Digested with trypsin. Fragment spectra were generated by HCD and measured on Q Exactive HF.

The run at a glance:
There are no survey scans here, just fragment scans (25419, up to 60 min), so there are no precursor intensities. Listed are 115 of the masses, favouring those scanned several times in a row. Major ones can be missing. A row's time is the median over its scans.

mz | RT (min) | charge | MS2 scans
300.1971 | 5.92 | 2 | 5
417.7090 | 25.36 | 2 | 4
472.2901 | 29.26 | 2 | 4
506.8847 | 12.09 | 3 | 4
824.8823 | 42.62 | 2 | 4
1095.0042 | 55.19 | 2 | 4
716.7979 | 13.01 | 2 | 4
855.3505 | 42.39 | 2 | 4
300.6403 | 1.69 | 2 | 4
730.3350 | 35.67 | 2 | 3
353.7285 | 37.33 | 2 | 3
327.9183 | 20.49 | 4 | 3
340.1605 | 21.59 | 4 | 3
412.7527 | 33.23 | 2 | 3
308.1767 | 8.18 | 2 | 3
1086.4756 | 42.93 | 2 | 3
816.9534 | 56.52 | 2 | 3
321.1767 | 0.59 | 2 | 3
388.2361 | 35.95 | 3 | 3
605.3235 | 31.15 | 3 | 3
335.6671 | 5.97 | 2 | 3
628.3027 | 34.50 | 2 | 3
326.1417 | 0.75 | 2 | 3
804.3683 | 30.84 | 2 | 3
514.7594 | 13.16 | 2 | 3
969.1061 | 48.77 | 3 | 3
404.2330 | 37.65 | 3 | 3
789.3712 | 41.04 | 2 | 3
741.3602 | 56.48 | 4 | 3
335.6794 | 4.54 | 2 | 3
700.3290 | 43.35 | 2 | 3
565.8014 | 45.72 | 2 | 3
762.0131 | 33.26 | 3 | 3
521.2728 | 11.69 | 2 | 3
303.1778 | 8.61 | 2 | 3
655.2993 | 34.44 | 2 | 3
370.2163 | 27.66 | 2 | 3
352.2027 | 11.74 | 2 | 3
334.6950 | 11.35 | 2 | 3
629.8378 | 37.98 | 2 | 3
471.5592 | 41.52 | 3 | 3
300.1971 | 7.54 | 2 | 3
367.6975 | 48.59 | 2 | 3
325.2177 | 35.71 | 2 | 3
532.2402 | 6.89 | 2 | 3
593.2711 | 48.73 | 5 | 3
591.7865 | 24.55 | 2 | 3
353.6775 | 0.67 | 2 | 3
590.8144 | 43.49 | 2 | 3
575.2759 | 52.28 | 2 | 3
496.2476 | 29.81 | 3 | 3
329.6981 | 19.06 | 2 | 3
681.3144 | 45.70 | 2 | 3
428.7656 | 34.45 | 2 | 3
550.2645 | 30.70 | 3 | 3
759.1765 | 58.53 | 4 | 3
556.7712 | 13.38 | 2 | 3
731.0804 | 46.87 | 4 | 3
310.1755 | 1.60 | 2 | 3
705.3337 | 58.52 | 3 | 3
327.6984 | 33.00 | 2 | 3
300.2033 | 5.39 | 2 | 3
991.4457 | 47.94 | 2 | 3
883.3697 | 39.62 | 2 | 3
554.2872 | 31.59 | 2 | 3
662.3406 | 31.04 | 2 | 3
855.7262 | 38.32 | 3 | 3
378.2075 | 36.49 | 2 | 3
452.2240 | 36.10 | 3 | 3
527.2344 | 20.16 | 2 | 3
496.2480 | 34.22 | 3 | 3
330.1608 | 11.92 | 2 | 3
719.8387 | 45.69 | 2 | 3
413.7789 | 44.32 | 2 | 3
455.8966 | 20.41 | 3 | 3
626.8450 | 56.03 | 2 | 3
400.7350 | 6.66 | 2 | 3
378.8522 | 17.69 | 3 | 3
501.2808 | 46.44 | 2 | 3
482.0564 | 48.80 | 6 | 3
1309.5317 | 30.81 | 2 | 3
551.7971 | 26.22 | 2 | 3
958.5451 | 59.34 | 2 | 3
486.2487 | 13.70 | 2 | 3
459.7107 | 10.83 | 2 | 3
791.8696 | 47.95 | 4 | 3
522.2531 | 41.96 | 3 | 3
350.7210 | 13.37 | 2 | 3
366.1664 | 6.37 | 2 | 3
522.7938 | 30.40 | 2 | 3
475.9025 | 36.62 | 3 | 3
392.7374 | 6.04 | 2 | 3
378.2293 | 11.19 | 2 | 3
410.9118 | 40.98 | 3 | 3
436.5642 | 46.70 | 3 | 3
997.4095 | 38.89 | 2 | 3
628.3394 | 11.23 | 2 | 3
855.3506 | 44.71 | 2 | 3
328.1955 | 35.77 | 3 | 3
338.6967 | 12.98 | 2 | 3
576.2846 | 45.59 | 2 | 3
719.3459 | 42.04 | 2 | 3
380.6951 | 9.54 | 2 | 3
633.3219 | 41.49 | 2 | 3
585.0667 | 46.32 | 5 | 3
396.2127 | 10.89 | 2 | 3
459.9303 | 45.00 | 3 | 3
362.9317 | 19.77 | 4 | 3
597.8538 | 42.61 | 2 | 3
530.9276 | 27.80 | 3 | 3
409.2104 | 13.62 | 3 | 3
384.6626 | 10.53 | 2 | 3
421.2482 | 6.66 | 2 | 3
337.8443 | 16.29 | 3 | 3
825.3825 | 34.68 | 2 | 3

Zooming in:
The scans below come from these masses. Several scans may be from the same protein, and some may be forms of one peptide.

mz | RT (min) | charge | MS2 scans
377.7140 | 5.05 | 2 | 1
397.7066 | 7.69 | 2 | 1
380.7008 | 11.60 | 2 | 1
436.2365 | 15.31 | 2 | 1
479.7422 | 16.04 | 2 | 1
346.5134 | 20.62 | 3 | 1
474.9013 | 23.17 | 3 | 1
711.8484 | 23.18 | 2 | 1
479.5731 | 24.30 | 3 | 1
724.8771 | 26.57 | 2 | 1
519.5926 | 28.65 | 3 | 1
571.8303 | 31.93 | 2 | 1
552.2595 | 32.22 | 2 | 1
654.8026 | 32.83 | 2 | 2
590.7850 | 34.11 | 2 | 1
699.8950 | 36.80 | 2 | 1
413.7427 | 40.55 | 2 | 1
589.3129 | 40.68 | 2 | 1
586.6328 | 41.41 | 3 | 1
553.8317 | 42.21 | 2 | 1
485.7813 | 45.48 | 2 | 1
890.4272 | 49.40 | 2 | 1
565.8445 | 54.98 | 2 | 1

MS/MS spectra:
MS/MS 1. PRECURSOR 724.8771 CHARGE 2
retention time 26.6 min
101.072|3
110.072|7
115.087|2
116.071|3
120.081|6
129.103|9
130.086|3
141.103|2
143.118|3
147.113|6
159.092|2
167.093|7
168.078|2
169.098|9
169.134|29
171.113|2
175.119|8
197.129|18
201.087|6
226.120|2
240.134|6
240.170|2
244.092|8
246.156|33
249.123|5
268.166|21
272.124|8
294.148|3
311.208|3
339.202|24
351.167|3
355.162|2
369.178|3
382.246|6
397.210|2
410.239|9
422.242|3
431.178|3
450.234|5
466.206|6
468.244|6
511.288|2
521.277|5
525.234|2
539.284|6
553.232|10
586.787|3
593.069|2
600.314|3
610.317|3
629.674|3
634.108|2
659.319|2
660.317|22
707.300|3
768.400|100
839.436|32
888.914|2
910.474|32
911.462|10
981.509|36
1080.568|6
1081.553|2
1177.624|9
Shortlist: {"EAAPVAAAPAPAADAR": "99%"}
Peak labels: 141.103 is internal AP-CO, 143.118 is internal VA-CO, 169.098 is internal AP, 169.134 is internal PV-CO, 171.113 is internal VA, 175.119 is y1, 197.129 is internal PV, 201.087 is b2, 240.134 is internal AAP, 246.156 is y2, 268.166 is internal APV, 272.124 is b3, 339.202 is internal AAPV, 351.167 is b4-H2O, 355.162 is internal PAAD, 369.178 is b4, 410.239 is internal PVAAA, 450.234 is b5-H2O, 468.244 is b5, 511.288 is a6, 521.277 is b6-H2O, 539.284 is b6, 600.314 is y6, 610.317 is b7, 768.400 is y8, 839.436 is y9, 910.474 is y10, 981.509 is y11, 1080.568 is y12, 1177.624 is y13

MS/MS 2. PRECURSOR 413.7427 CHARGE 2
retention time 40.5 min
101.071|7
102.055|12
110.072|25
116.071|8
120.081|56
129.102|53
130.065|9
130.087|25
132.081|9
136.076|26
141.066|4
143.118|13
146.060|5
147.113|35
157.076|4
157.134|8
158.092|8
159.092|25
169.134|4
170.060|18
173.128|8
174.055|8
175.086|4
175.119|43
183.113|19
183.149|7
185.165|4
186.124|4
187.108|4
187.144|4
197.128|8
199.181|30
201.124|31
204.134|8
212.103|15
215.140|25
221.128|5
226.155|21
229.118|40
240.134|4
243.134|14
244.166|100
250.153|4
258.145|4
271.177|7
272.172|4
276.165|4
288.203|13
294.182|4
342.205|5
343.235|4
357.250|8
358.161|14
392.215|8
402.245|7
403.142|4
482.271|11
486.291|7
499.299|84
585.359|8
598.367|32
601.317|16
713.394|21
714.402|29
Shortlist: {"LDVPNIR": "99%"}
Peak labels: 158.092 is y1-NH3, 175.119 is y1, 201.124 is a2, 229.118 is b2, 250.153 is y4^2+, 271.177 is y2-NH3, 288.203 is y2, 402.245 is y3, 482.271 is y4-NH3, 499.299 is y4, 598.367 is y5, 713.394 is y6

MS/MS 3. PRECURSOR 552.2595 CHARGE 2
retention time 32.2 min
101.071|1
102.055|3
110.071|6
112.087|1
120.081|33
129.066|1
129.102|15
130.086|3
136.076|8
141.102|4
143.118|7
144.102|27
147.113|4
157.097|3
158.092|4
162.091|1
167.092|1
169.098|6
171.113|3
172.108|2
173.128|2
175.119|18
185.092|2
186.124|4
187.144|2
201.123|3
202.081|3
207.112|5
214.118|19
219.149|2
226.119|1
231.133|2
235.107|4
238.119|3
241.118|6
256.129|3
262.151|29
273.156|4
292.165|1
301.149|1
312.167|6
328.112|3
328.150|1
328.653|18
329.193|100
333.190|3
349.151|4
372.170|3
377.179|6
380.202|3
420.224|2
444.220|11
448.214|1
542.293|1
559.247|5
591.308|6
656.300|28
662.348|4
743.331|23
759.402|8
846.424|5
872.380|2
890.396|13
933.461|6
Shortlist: {"GGVFSPDDPGR": "99%"}
Peak labels: 112.087 is imm R-NH3, 120.081 is imm F, 129.102 is internal GV-CO, 157.097 is internal GV, 158.092 is y1-NH3, 175.119 is y1, 185.092 is internal SP, 186.124 is a3, 207.112 is internal FS-CO, 214.118 is b3, 235.107 is internal FS, 312.167 is y3-NH3, 328.112 is internal PDD, 328.653 is y6^2+, 329.193 is y3, 372.170 is y7^2+, 420.224 is a5, 444.220 is y4, 448.214 is b5, 559.247 is y5, 656.300 is y6, 743.331 is y7, 872.380 is b9, 890.396 is y8

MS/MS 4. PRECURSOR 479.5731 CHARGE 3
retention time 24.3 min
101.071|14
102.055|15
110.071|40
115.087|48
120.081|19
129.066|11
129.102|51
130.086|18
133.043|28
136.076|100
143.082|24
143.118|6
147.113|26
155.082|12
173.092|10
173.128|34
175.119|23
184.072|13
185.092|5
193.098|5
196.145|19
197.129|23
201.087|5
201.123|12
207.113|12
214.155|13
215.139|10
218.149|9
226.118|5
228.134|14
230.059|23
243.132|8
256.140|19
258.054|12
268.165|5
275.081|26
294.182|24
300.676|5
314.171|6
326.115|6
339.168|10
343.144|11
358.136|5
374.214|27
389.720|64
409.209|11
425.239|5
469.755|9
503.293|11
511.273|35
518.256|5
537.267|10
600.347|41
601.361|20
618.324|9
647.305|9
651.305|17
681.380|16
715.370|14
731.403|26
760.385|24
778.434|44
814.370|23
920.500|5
Shortlist: {"C[Carbamidomethyl]NIEAAPGIHGQR[Methyl]": "40%"}
Peak labels: 101.071 is imm Q, 102.055 is imm E, 110.071 is imm H, 133.043 is a1, 226.118 is internal APG, 256.140 is y4^2+, 258.054 is b2-NH3, 268.165 is internal PGI, 275.081 is b2, 314.171 is internal IEA, 374.214 is y3, 389.720 is y7^2+, 425.239 is y8^2+, 511.273 is y4, 681.380 is y6, 778.434 is y7, 920.500 is y9

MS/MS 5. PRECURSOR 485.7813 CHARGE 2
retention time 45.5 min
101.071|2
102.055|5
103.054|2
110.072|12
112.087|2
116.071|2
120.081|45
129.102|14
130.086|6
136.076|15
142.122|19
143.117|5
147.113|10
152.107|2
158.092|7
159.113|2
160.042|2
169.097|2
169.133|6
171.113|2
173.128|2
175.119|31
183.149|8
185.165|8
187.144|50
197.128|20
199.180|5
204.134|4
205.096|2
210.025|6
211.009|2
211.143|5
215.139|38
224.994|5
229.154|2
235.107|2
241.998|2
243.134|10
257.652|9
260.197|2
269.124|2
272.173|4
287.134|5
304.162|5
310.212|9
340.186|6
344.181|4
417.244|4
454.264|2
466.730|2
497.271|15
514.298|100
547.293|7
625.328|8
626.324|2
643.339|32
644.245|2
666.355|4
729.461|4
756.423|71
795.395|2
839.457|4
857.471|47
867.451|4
Shortlist: {"ITLEPLER": "99%"}
Peak labels: 102.055 is imm E, 112.087 is imm R-NH3, 158.092 is y1-NH3, 175.119 is y1, 183.149 is internal PL-CO, 187.144 is a2, 197.128 is b2-H2O, 211.143 is internal PL, 215.139 is b2, 243.134 is internal LE, 257.652 is y4^2+, 287.134 is y2-NH3, 304.162 is y2, 310.212 is b3-H2O, 340.186 is internal LEP, 344.181 is internal TLE, 417.244 is y3, 497.271 is y4-NH3, 514.298 is y4, 625.328 is y5-H2O, 643.339 is y5, 756.423 is y6, 839.457 is y7-H2O, 857.471 is y7

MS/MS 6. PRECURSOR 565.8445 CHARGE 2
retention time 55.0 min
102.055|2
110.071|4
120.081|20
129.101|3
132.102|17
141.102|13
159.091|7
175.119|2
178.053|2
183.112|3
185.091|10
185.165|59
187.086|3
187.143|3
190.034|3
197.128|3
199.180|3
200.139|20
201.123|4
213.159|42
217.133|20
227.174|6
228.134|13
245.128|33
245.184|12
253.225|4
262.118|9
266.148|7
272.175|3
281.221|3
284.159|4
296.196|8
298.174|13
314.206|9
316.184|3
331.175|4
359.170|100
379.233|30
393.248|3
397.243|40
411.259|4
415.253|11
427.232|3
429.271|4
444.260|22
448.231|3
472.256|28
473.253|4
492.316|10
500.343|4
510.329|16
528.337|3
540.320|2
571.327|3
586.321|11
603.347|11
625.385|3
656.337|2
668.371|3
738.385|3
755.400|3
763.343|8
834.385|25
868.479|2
Shortlist: {"LVTTIPFNIL": "99%"}
Peak labels: 120.081 is imm F, 132.102 is y1, 185.165 is a2, 213.159 is b2, 227.174 is y2-H2O, 245.184 is y2, 296.196 is b3-H2O, 298.174 is internal TTI-H2O, 314.206 is b3, 316.184 is internal TTI, 359.170 is internal PFN, 397.243 is b4-H2O, 415.253 is b4, 472.256 is internal IPFN, 500.343 is a5, 510.329 is b5-H2O, 528.337 is b5, 586.321 is y5-NH3, 603.347 is y5, 625.385 is b6

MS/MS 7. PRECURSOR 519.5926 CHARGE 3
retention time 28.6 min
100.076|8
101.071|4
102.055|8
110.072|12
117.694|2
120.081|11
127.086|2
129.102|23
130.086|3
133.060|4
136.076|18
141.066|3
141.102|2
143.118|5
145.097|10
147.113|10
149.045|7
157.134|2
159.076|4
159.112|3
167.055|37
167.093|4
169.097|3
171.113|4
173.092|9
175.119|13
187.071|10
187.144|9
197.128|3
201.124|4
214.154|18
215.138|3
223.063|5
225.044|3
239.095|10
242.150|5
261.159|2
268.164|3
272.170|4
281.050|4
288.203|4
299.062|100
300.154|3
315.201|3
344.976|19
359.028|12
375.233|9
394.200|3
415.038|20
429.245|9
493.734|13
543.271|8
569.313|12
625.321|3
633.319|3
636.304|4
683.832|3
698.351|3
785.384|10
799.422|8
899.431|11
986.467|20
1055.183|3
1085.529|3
Shortlist: {"ATLGEVSNSEH[Carbamidomethyl]SLR": "90%"}
Peak labels: 102.055 is imm E, 110.072 is imm H, 145.097 is a2, 173.092 is b2, 175.119 is y1, 268.164 is b3-H2O, 288.203 is y2, 300.154 is internal LGE, 375.233 is y3, 493.734 is y8^2+, 543.271 is y9^2+, 569.313 is y4, 636.304 is y11^2+, 683.832 is y12-H2O^2+, 698.351 is y5, 785.384 is y6, 899.431 is y7, 986.467 is y8, 1085.529 is y9

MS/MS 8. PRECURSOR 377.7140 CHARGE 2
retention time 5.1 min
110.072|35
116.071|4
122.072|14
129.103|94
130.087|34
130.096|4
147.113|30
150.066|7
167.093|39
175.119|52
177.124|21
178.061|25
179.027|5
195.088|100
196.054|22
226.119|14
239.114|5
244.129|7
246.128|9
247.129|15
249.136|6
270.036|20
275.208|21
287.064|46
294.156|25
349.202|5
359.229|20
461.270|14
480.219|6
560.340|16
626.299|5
Shortlist: {"GHVADKK": "99%"}
Peak labels: 110.072 is imm H, 129.103 is y1-H2O, 130.087 is y1-NH3, 147.113 is y1, 167.093 is a2, 195.088 is b2, 244.129 is internal DK, 275.208 is y2, 294.156 is b3, 349.202 is y6^2+, 461.270 is y4, 480.219 is b5, 560.340 is y5

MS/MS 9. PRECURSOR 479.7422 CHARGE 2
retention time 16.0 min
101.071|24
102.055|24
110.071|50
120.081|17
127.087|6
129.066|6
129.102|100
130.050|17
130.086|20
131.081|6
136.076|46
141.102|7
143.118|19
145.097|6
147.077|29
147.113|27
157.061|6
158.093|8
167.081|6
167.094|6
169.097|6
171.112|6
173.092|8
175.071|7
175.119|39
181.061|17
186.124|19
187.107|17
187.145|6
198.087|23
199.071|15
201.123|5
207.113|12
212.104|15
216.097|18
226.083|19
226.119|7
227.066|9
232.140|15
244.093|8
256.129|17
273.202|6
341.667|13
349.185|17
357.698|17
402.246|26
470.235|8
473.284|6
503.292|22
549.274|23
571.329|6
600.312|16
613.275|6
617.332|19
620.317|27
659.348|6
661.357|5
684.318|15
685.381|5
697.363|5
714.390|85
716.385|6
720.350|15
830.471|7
Shortlist: {"QDPNTGLGR at M+1": "99%"}
Peak labels: 101.071 is a1, 158.093 is y1-NH3, 175.119 is y1, 216.097 is a2, 226.083 is b2-H2O, 227.066 is b2-NH3, 232.140 is y2, 244.093 is b2, 349.185 is y7-NH3^2+, 357.698 is y7^2+, 402.246 is y4, 470.235 is precursor-H2O^2+, 503.292 is y5, 600.312 is y6-NH3, 617.332 is y6, 697.363 is y7-NH3, 714.390 is y7

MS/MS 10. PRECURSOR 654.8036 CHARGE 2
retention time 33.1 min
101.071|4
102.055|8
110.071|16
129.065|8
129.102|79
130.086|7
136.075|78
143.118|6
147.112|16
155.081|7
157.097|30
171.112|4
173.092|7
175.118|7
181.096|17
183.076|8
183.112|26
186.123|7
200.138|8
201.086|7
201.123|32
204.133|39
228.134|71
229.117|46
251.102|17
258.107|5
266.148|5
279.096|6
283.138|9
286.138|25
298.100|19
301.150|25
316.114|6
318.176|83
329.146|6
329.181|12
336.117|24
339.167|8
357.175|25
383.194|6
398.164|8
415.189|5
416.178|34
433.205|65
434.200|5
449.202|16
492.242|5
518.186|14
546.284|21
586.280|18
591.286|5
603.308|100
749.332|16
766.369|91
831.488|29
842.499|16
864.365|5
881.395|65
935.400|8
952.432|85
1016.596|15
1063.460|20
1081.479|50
Shortlist: {"AGVEADYGLDNGK": "99%"}
Peak labels: 101.071 is a2, 102.055 is imm E, 129.065 is b2, 129.102 is y1-H2O, 130.086 is y1-NH3, 136.075 is imm Y, 143.118 is internal GL-CO, 147.112 is y1, 157.097 is internal GV, 171.112 is internal GL, 173.092 is internal EA-CO, 183.076 is internal EA-H2O, 186.123 is y2-H2O, 200.138 is a3, 201.086 is internal EA, 201.123 is internal VE-CO, 204.133 is y2, 228.134 is b3, 229.117 is internal VE, 251.102 is internal DY-CO, 279.096 is internal DY, 286.138 is internal GVE, 298.100 is internal EAD-H2O, 301.150 is y3-NH3, 316.114 is internal EAD, 318.176 is y3, 329.181 is a4, 336.117 is internal DYG, 339.167 is b4-H2O, 357.175 is b4, 415.189 is y4-H2O, 416.178 is y4-NH3, 433.205 is y4, 449.202 is internal DYGL, 546.284 is y5, 586.280 is y6-NH3, 603.308 is y6, 766.369 is y7, 864.365 is y8-NH3, 881.395 is y8, 935.400 is y9-NH3, 952.432 is y9, 1063.460 is y10-H2O, 1081.479 is y10

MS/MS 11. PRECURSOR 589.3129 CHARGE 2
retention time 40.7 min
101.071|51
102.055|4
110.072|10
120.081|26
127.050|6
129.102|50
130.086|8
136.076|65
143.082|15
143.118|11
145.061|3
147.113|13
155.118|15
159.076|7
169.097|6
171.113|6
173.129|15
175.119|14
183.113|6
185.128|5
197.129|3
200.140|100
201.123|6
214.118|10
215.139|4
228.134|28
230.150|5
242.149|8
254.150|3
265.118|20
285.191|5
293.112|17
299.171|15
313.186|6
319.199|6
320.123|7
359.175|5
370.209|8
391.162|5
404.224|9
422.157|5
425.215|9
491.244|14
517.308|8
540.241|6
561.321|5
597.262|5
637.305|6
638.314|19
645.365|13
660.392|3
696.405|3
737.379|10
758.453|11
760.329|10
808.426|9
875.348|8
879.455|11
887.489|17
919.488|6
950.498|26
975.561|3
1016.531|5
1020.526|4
Shortlist: {"[Carbamidomethyl]-AVAAAVFGDATK": "70%"}
Peak labels: 101.071 is a1, 120.081 is imm F, 129.102 is y1-H2O, 130.086 is y1-NH3, 143.082 is internal AA, 143.118 is internal VA-CO, 147.113 is y1, 171.113 is internal VA, 200.140 is a2, 214.118 is internal AAA, 228.134 is b2, 230.150 is y2-H2O, 242.149 is internal VAA, 299.171 is b3, 313.186 is internal VAAA, 319.199 is y3, 320.123 is internal FGD, 370.209 is b4, 391.162 is internal FGDA, 491.244 is y5, 638.314 is y6, 737.379 is y7, 808.426 is y8, 879.455 is y9, 950.498 is y10

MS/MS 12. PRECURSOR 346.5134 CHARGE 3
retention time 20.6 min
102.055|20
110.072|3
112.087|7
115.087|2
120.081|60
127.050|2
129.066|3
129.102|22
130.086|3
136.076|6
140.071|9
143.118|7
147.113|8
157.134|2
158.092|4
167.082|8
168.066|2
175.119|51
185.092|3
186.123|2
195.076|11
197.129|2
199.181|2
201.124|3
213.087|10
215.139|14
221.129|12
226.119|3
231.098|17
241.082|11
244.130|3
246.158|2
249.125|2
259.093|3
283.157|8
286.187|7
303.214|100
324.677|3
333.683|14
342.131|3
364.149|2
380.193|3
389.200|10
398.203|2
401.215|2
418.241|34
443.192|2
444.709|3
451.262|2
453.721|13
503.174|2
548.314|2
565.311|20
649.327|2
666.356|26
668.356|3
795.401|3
Shortlist: {"LEETFDKR": "99%"}
Peak labels: 102.055 is imm E, 112.087 is imm R-NH3, 120.081 is imm F, 158.092 is y1-NH3, 175.119 is y1, 213.087 is internal ET-H2O, 215.139 is a2, 221.129 is internal TF-CO, 231.098 is internal ET, 241.082 is internal EE-H2O, 244.130 is internal DK, 249.125 is internal TF, 259.093 is internal EE, 283.157 is y4^2+, 286.187 is y2-NH3, 303.214 is y2, 324.677 is y5-H2O^2+, 333.683 is y5^2+, 364.149 is internal TFD, 389.200 is y6-H2O^2+, 398.203 is y6^2+, 401.215 is y3-NH3, 418.241 is y3, 453.721 is y7-H2O^2+, 565.311 is y4, 649.327 is y5-NH3, 666.356 is y5, 795.401 is y6

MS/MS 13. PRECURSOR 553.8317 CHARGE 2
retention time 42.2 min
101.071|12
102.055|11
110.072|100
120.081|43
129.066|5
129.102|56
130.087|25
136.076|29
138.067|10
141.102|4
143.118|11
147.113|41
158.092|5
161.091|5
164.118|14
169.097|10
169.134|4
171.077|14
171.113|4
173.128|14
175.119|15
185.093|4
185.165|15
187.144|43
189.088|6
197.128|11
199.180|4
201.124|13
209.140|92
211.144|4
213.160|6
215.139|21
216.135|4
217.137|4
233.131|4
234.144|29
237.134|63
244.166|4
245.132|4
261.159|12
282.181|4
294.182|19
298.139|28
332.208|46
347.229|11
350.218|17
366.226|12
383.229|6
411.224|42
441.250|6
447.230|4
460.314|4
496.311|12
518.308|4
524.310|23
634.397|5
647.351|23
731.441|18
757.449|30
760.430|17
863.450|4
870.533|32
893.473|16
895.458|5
Shortlist: {"HVLPAELLSK": "99%"}
Peak labels: 102.055 is imm E, 110.072 is imm H, 129.102 is y1-H2O, 130.087 is y1-NH3, 141.102 is internal PA-CO, 147.113 is y1, 169.097 is internal PA, 173.128 is internal LS-CO, 185.165 is internal VL-CO, 201.124 is internal LS, 209.140 is a2, 211.144 is internal LP, 213.160 is internal VL, 216.135 is y2-H2O, 234.144 is y2, 237.134 is b2, 282.181 is internal LPA, 298.139 is internal PAE, 332.208 is b3-H2O, 347.229 is y3, 350.218 is b3, 411.224 is internal LPAE, 460.314 is y4, 518.308 is b5, 524.310 is internal PAELL, 647.351 is b6, 757.449 is y7, 760.430 is b7, 870.533 is y8

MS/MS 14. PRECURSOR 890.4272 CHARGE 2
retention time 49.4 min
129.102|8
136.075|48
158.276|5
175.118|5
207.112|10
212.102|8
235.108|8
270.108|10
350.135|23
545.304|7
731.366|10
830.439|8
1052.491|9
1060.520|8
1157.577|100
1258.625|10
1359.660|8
Shortlist: {"YADATTPTEVADELQR": "99%"}
Peak labels: 136.075 is imm Y, 175.118 is y1, 207.112 is a2, 235.108 is b2, 350.135 is b3, 545.304 is y4, 731.366 is y6, 830.439 is y7, 1060.520 is y9, 1157.577 is y10, 1258.625 is y11, 1359.660 is y12

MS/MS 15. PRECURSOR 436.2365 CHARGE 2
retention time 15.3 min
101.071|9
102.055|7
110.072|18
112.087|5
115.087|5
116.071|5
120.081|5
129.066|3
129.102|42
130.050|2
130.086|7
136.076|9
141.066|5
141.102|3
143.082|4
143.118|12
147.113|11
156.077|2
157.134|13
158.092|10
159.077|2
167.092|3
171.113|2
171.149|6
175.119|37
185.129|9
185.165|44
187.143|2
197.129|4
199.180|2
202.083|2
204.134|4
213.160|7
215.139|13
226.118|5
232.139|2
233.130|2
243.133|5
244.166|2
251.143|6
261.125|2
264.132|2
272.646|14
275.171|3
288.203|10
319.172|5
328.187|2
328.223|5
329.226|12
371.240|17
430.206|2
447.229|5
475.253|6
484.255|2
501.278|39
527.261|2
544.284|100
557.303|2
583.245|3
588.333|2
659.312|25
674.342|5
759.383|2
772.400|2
Shortlist: {"VIDPQSGR": "99%"}
Peak labels: 101.071 is imm Q, 112.087 is imm R-NH3, 158.092 is y1-NH3, 175.119 is y1, 185.165 is a2, 213.160 is b2, 226.118 is internal PQ, 232.139 is y2, 264.132 is y5-NH3^2+, 272.646 is y5^2+, 319.172 is y3, 328.187 is b3, 430.206 is y4-NH3, 447.229 is y4, 527.261 is y5-NH3, 544.284 is y5, 659.312 is y6, 772.400 is y7

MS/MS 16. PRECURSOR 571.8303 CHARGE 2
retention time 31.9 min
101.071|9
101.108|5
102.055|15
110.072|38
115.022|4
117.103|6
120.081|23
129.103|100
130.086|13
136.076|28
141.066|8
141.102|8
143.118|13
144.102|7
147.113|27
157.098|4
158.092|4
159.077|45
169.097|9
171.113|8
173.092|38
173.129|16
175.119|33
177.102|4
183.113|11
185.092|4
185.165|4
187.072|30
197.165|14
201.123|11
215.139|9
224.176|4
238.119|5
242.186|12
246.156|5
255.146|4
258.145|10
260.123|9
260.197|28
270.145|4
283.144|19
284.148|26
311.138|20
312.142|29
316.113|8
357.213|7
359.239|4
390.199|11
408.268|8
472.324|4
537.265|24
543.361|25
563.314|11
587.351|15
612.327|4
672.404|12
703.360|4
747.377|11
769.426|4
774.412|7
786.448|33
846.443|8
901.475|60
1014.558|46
Shortlist: {"KLDNEALLAR": "99%"}
Peak labels: 101.108 is a1, 102.055 is imm E, 158.092 is y1-NH3, 175.119 is y1, 224.176 is b2-H2O, 242.186 is b2, 246.156 is y2, 357.213 is b3, 359.239 is y3, 472.324 is y4, 543.361 is y5, 563.314 is precursor-NH3^2+, 672.404 is y6, 769.426 is y7-NH3, 786.448 is y7, 901.475 is y8, 1014.558 is y9

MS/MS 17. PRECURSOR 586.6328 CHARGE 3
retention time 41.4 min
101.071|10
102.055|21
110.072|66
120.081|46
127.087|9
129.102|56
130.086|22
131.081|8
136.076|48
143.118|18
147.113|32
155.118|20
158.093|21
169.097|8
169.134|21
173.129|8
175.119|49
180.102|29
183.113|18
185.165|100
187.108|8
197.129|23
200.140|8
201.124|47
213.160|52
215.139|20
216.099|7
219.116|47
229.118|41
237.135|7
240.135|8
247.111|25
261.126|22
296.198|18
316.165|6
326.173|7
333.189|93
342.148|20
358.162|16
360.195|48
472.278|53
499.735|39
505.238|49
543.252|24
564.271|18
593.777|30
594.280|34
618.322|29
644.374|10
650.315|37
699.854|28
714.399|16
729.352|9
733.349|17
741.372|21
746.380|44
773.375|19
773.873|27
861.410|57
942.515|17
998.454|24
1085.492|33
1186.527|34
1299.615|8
Shortlist: {"VLM[Oxidation]VLTSHDQLGDTGR": "99%"}
Peak labels: 101.071 is imm Q, 110.072 is imm H, 158.093 is y1-NH3, 175.119 is y1, 185.165 is a2, 197.129 is internal LT-H2O, 213.160 is b2, 215.139 is internal LT, 216.099 is y4-NH3^2+, 219.116 is internal M[Oxidation]V-CO, 247.111 is internal M[Oxidation]V, 261.126 is internal LM[Oxidation], 296.198 is b3-CH4SO, 316.165 is y3-NH3, 333.189 is y3, 360.195 is b3, 499.735 is y9^2+, 505.238 is y5, 543.252 is y10^2+, 593.777 is y11^2+, 594.280 is y11^2+ isotope, 618.322 is y6, 650.315 is y12^2+, 699.854 is y13^2+, 729.352 is y7-NH3, 741.372 is y14-CH4SO^2+, 746.380 is y7, 773.375 is y14^2+, 773.873 is y14^2+ isotope, 861.410 is y8, 1085.492 is y10

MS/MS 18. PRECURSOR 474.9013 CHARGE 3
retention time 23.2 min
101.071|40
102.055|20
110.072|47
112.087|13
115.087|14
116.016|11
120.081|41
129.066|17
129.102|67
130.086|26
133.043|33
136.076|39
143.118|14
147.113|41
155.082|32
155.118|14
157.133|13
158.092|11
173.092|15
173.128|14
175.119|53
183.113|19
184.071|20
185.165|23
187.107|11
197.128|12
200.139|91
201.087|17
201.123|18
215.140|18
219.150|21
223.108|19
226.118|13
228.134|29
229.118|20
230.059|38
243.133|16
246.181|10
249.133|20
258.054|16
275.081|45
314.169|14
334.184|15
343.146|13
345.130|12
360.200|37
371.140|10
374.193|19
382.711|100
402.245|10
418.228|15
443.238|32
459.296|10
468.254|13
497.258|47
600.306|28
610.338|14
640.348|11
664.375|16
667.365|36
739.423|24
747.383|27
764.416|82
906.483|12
Shortlist: {"C[Carbamidomethyl]NIEAAPGIHGQR": "99%"}
Peak labels: 101.071 is imm Q, 102.055 is imm E, 110.072 is imm H, 112.087 is imm R-NH3, 133.043 is a1, 158.092 is y1-NH3, 175.119 is y1, 226.118 is internal APG, 249.133 is y4^2+, 258.054 is b2-NH3, 275.081 is b2, 314.169 is internal IEA, 334.184 is y6^2+, 360.200 is y3, 371.140 is b3-NH3, 374.193 is y7-NH3^2+, 382.711 is y7^2+, 418.228 is y8^2+, 497.258 is y4, 610.338 is y5, 667.365 is y6, 747.383 is y7-NH3, 764.416 is y7, 906.483 is y9

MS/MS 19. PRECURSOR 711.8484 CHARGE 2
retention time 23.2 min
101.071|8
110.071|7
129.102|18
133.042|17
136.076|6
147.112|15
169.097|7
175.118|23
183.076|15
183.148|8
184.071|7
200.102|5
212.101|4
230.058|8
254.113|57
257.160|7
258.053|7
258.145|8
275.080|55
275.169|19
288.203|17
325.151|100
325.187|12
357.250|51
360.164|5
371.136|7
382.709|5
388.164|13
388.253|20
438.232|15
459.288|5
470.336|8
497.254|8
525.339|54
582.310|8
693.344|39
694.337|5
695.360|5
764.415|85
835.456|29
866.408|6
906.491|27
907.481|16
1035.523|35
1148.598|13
The same neutral mass as scan 18, in a different charge state and at about the same time. Recurring here: scan 18's b2, y1, y4, y7, y7^2+ and y9.
Shortlist: {"C[Carbamidomethyl]NIEAAPGIHGQR": "99%"}
Peak labels: 101.071 is imm Q, 110.071 is imm H, 133.042 is a1, 175.118 is y1, 258.053 is b2-NH3, 275.080 is b2, 360.164 is a3, 371.136 is b3-NH3, 382.709 is y7^2+, 388.164 is b3, 497.254 is y4, 764.415 is y7, 835.456 is y8, 906.491 is y9, 1035.523 is y10, 1148.598 is y11

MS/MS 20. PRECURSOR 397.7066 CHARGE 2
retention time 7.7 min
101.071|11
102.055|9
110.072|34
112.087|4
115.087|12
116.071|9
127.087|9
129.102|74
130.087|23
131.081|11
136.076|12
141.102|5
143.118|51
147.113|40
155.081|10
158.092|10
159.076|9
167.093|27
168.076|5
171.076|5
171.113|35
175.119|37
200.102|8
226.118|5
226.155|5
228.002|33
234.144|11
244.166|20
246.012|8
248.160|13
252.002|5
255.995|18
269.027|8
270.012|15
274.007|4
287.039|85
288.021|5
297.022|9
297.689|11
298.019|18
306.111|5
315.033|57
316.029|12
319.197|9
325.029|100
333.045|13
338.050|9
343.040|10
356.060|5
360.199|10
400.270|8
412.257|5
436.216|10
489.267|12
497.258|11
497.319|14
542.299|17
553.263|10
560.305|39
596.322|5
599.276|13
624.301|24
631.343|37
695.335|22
Shortlist: {"VAASM[Oxidation]ATK": "99%"}
Peak labels: 129.102 is y1-H2O, 130.087 is y1-NH3, 143.118 is a2, 147.113 is y1, 171.113 is b2, 248.160 is y2, 319.197 is y3, 489.267 is y5-CH4SO, 553.263 is y5, 560.305 is y6-CH4SO, 624.301 is y6, 631.343 is y7-CH4SO, 695.335 is y7

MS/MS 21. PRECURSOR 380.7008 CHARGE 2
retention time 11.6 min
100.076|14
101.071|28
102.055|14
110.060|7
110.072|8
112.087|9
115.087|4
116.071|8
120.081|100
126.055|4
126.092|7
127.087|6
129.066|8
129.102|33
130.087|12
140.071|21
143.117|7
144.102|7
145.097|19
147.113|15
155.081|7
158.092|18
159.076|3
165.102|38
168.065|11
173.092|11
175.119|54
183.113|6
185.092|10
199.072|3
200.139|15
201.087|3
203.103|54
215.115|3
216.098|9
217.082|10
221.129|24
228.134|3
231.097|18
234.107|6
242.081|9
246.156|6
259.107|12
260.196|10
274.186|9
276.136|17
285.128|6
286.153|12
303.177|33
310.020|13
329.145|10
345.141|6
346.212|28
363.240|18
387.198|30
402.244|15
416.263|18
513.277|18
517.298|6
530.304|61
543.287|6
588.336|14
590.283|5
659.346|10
Shortlist: {"TENIGAR": "99%"}
Peak labels: 102.055 is imm E, 112.087 is imm R-NH3, 158.092 is y1-NH3, 175.119 is y1, 203.103 is a2, 231.097 is b2, 246.156 is y2, 286.153 is y3-NH3, 303.177 is y3, 345.141 is b3, 416.263 is y4, 513.277 is y5-NH3, 530.304 is y5, 659.346 is y6

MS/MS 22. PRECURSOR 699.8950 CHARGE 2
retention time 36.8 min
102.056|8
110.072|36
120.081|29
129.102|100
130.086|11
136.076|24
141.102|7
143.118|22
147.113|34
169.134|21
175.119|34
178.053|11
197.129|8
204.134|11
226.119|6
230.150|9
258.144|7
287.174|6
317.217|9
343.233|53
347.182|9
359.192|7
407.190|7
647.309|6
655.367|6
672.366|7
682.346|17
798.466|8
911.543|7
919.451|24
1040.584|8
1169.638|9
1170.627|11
Shortlist: {"TKEELAEAAIPVK": "99%"}
Peak labels: 102.056 is imm E, 129.102 is y1-H2O, 130.086 is y1-NH3, 147.113 is y1, 230.150 is b2, 343.233 is y3, 359.192 is b3, 672.366 is b6, 798.466 is y8, 911.543 is y9, 1040.584 is y10, 1169.638 is y11

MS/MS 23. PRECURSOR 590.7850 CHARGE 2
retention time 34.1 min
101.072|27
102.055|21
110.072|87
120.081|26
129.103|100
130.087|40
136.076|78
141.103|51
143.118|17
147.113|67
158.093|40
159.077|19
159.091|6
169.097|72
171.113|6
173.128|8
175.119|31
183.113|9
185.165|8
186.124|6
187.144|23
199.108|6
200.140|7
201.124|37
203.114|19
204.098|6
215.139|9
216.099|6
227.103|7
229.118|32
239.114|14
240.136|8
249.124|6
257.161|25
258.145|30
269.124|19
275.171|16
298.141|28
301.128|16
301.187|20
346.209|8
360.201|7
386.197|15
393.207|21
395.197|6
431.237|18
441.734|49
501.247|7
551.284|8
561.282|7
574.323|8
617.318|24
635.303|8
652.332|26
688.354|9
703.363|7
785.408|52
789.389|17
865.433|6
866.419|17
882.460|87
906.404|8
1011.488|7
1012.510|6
Shortlist: {"IDYHTFEQK": "90%"}
Peak labels: 101.072 is imm Q, 102.055 is imm E, 110.072 is imm H, 120.081 is imm F, 129.103 is y1-H2O, 130.087 is y1-NH3, 136.076 is imm Y, 147.113 is y1, 201.124 is a2, 229.118 is b2, 257.161 is y2-H2O, 258.145 is y2-NH3, 275.171 is y2, 395.197 is y6^2+, 551.284 is y4, 635.303 is y5-NH3, 652.332 is y5, 789.389 is y6, 906.404 is b7

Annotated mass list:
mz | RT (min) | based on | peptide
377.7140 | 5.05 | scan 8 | GHVADKK
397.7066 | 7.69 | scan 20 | VAASM[Oxidation]ATK
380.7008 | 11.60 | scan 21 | TENIGAR
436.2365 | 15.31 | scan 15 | VIDPQSGR
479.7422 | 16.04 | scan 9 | QDPNTGLGR at M+1
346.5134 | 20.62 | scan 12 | LEETFDKR
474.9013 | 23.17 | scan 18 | C[Carbamidomethyl]NIEAAPGIHGQR
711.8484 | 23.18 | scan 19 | C[Carbamidomethyl]NIEAAPGIHGQR
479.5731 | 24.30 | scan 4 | C[Carbamidomethyl]NIEAAPGIHGQR[Methyl] (only a guess)
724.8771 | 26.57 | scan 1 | EAAPVAAAPAPAADAR
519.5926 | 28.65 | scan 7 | ATLGEVSNSEH[Carbamidomethyl]SLR
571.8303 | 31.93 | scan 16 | KLDNEALLAR
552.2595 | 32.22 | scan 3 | GGVFSPDDPGR
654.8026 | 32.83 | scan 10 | AGVEADYGLDNGK
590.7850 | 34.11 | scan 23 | IDYHTFEQK
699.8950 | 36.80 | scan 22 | TKEELAEAAIPVK
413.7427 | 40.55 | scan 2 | LDVPNIR
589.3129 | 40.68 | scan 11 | [Carbamidomethyl]-AVAAAVFGDATK (uncertain)
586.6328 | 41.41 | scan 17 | VLM[Oxidation]VLTSHDQLGDTGR
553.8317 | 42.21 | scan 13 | HVLPAELLSK
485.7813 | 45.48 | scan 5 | ITLEPLER
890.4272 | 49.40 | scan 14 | YADATTPTEVADELQR
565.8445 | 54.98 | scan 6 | LVTTIPFNIL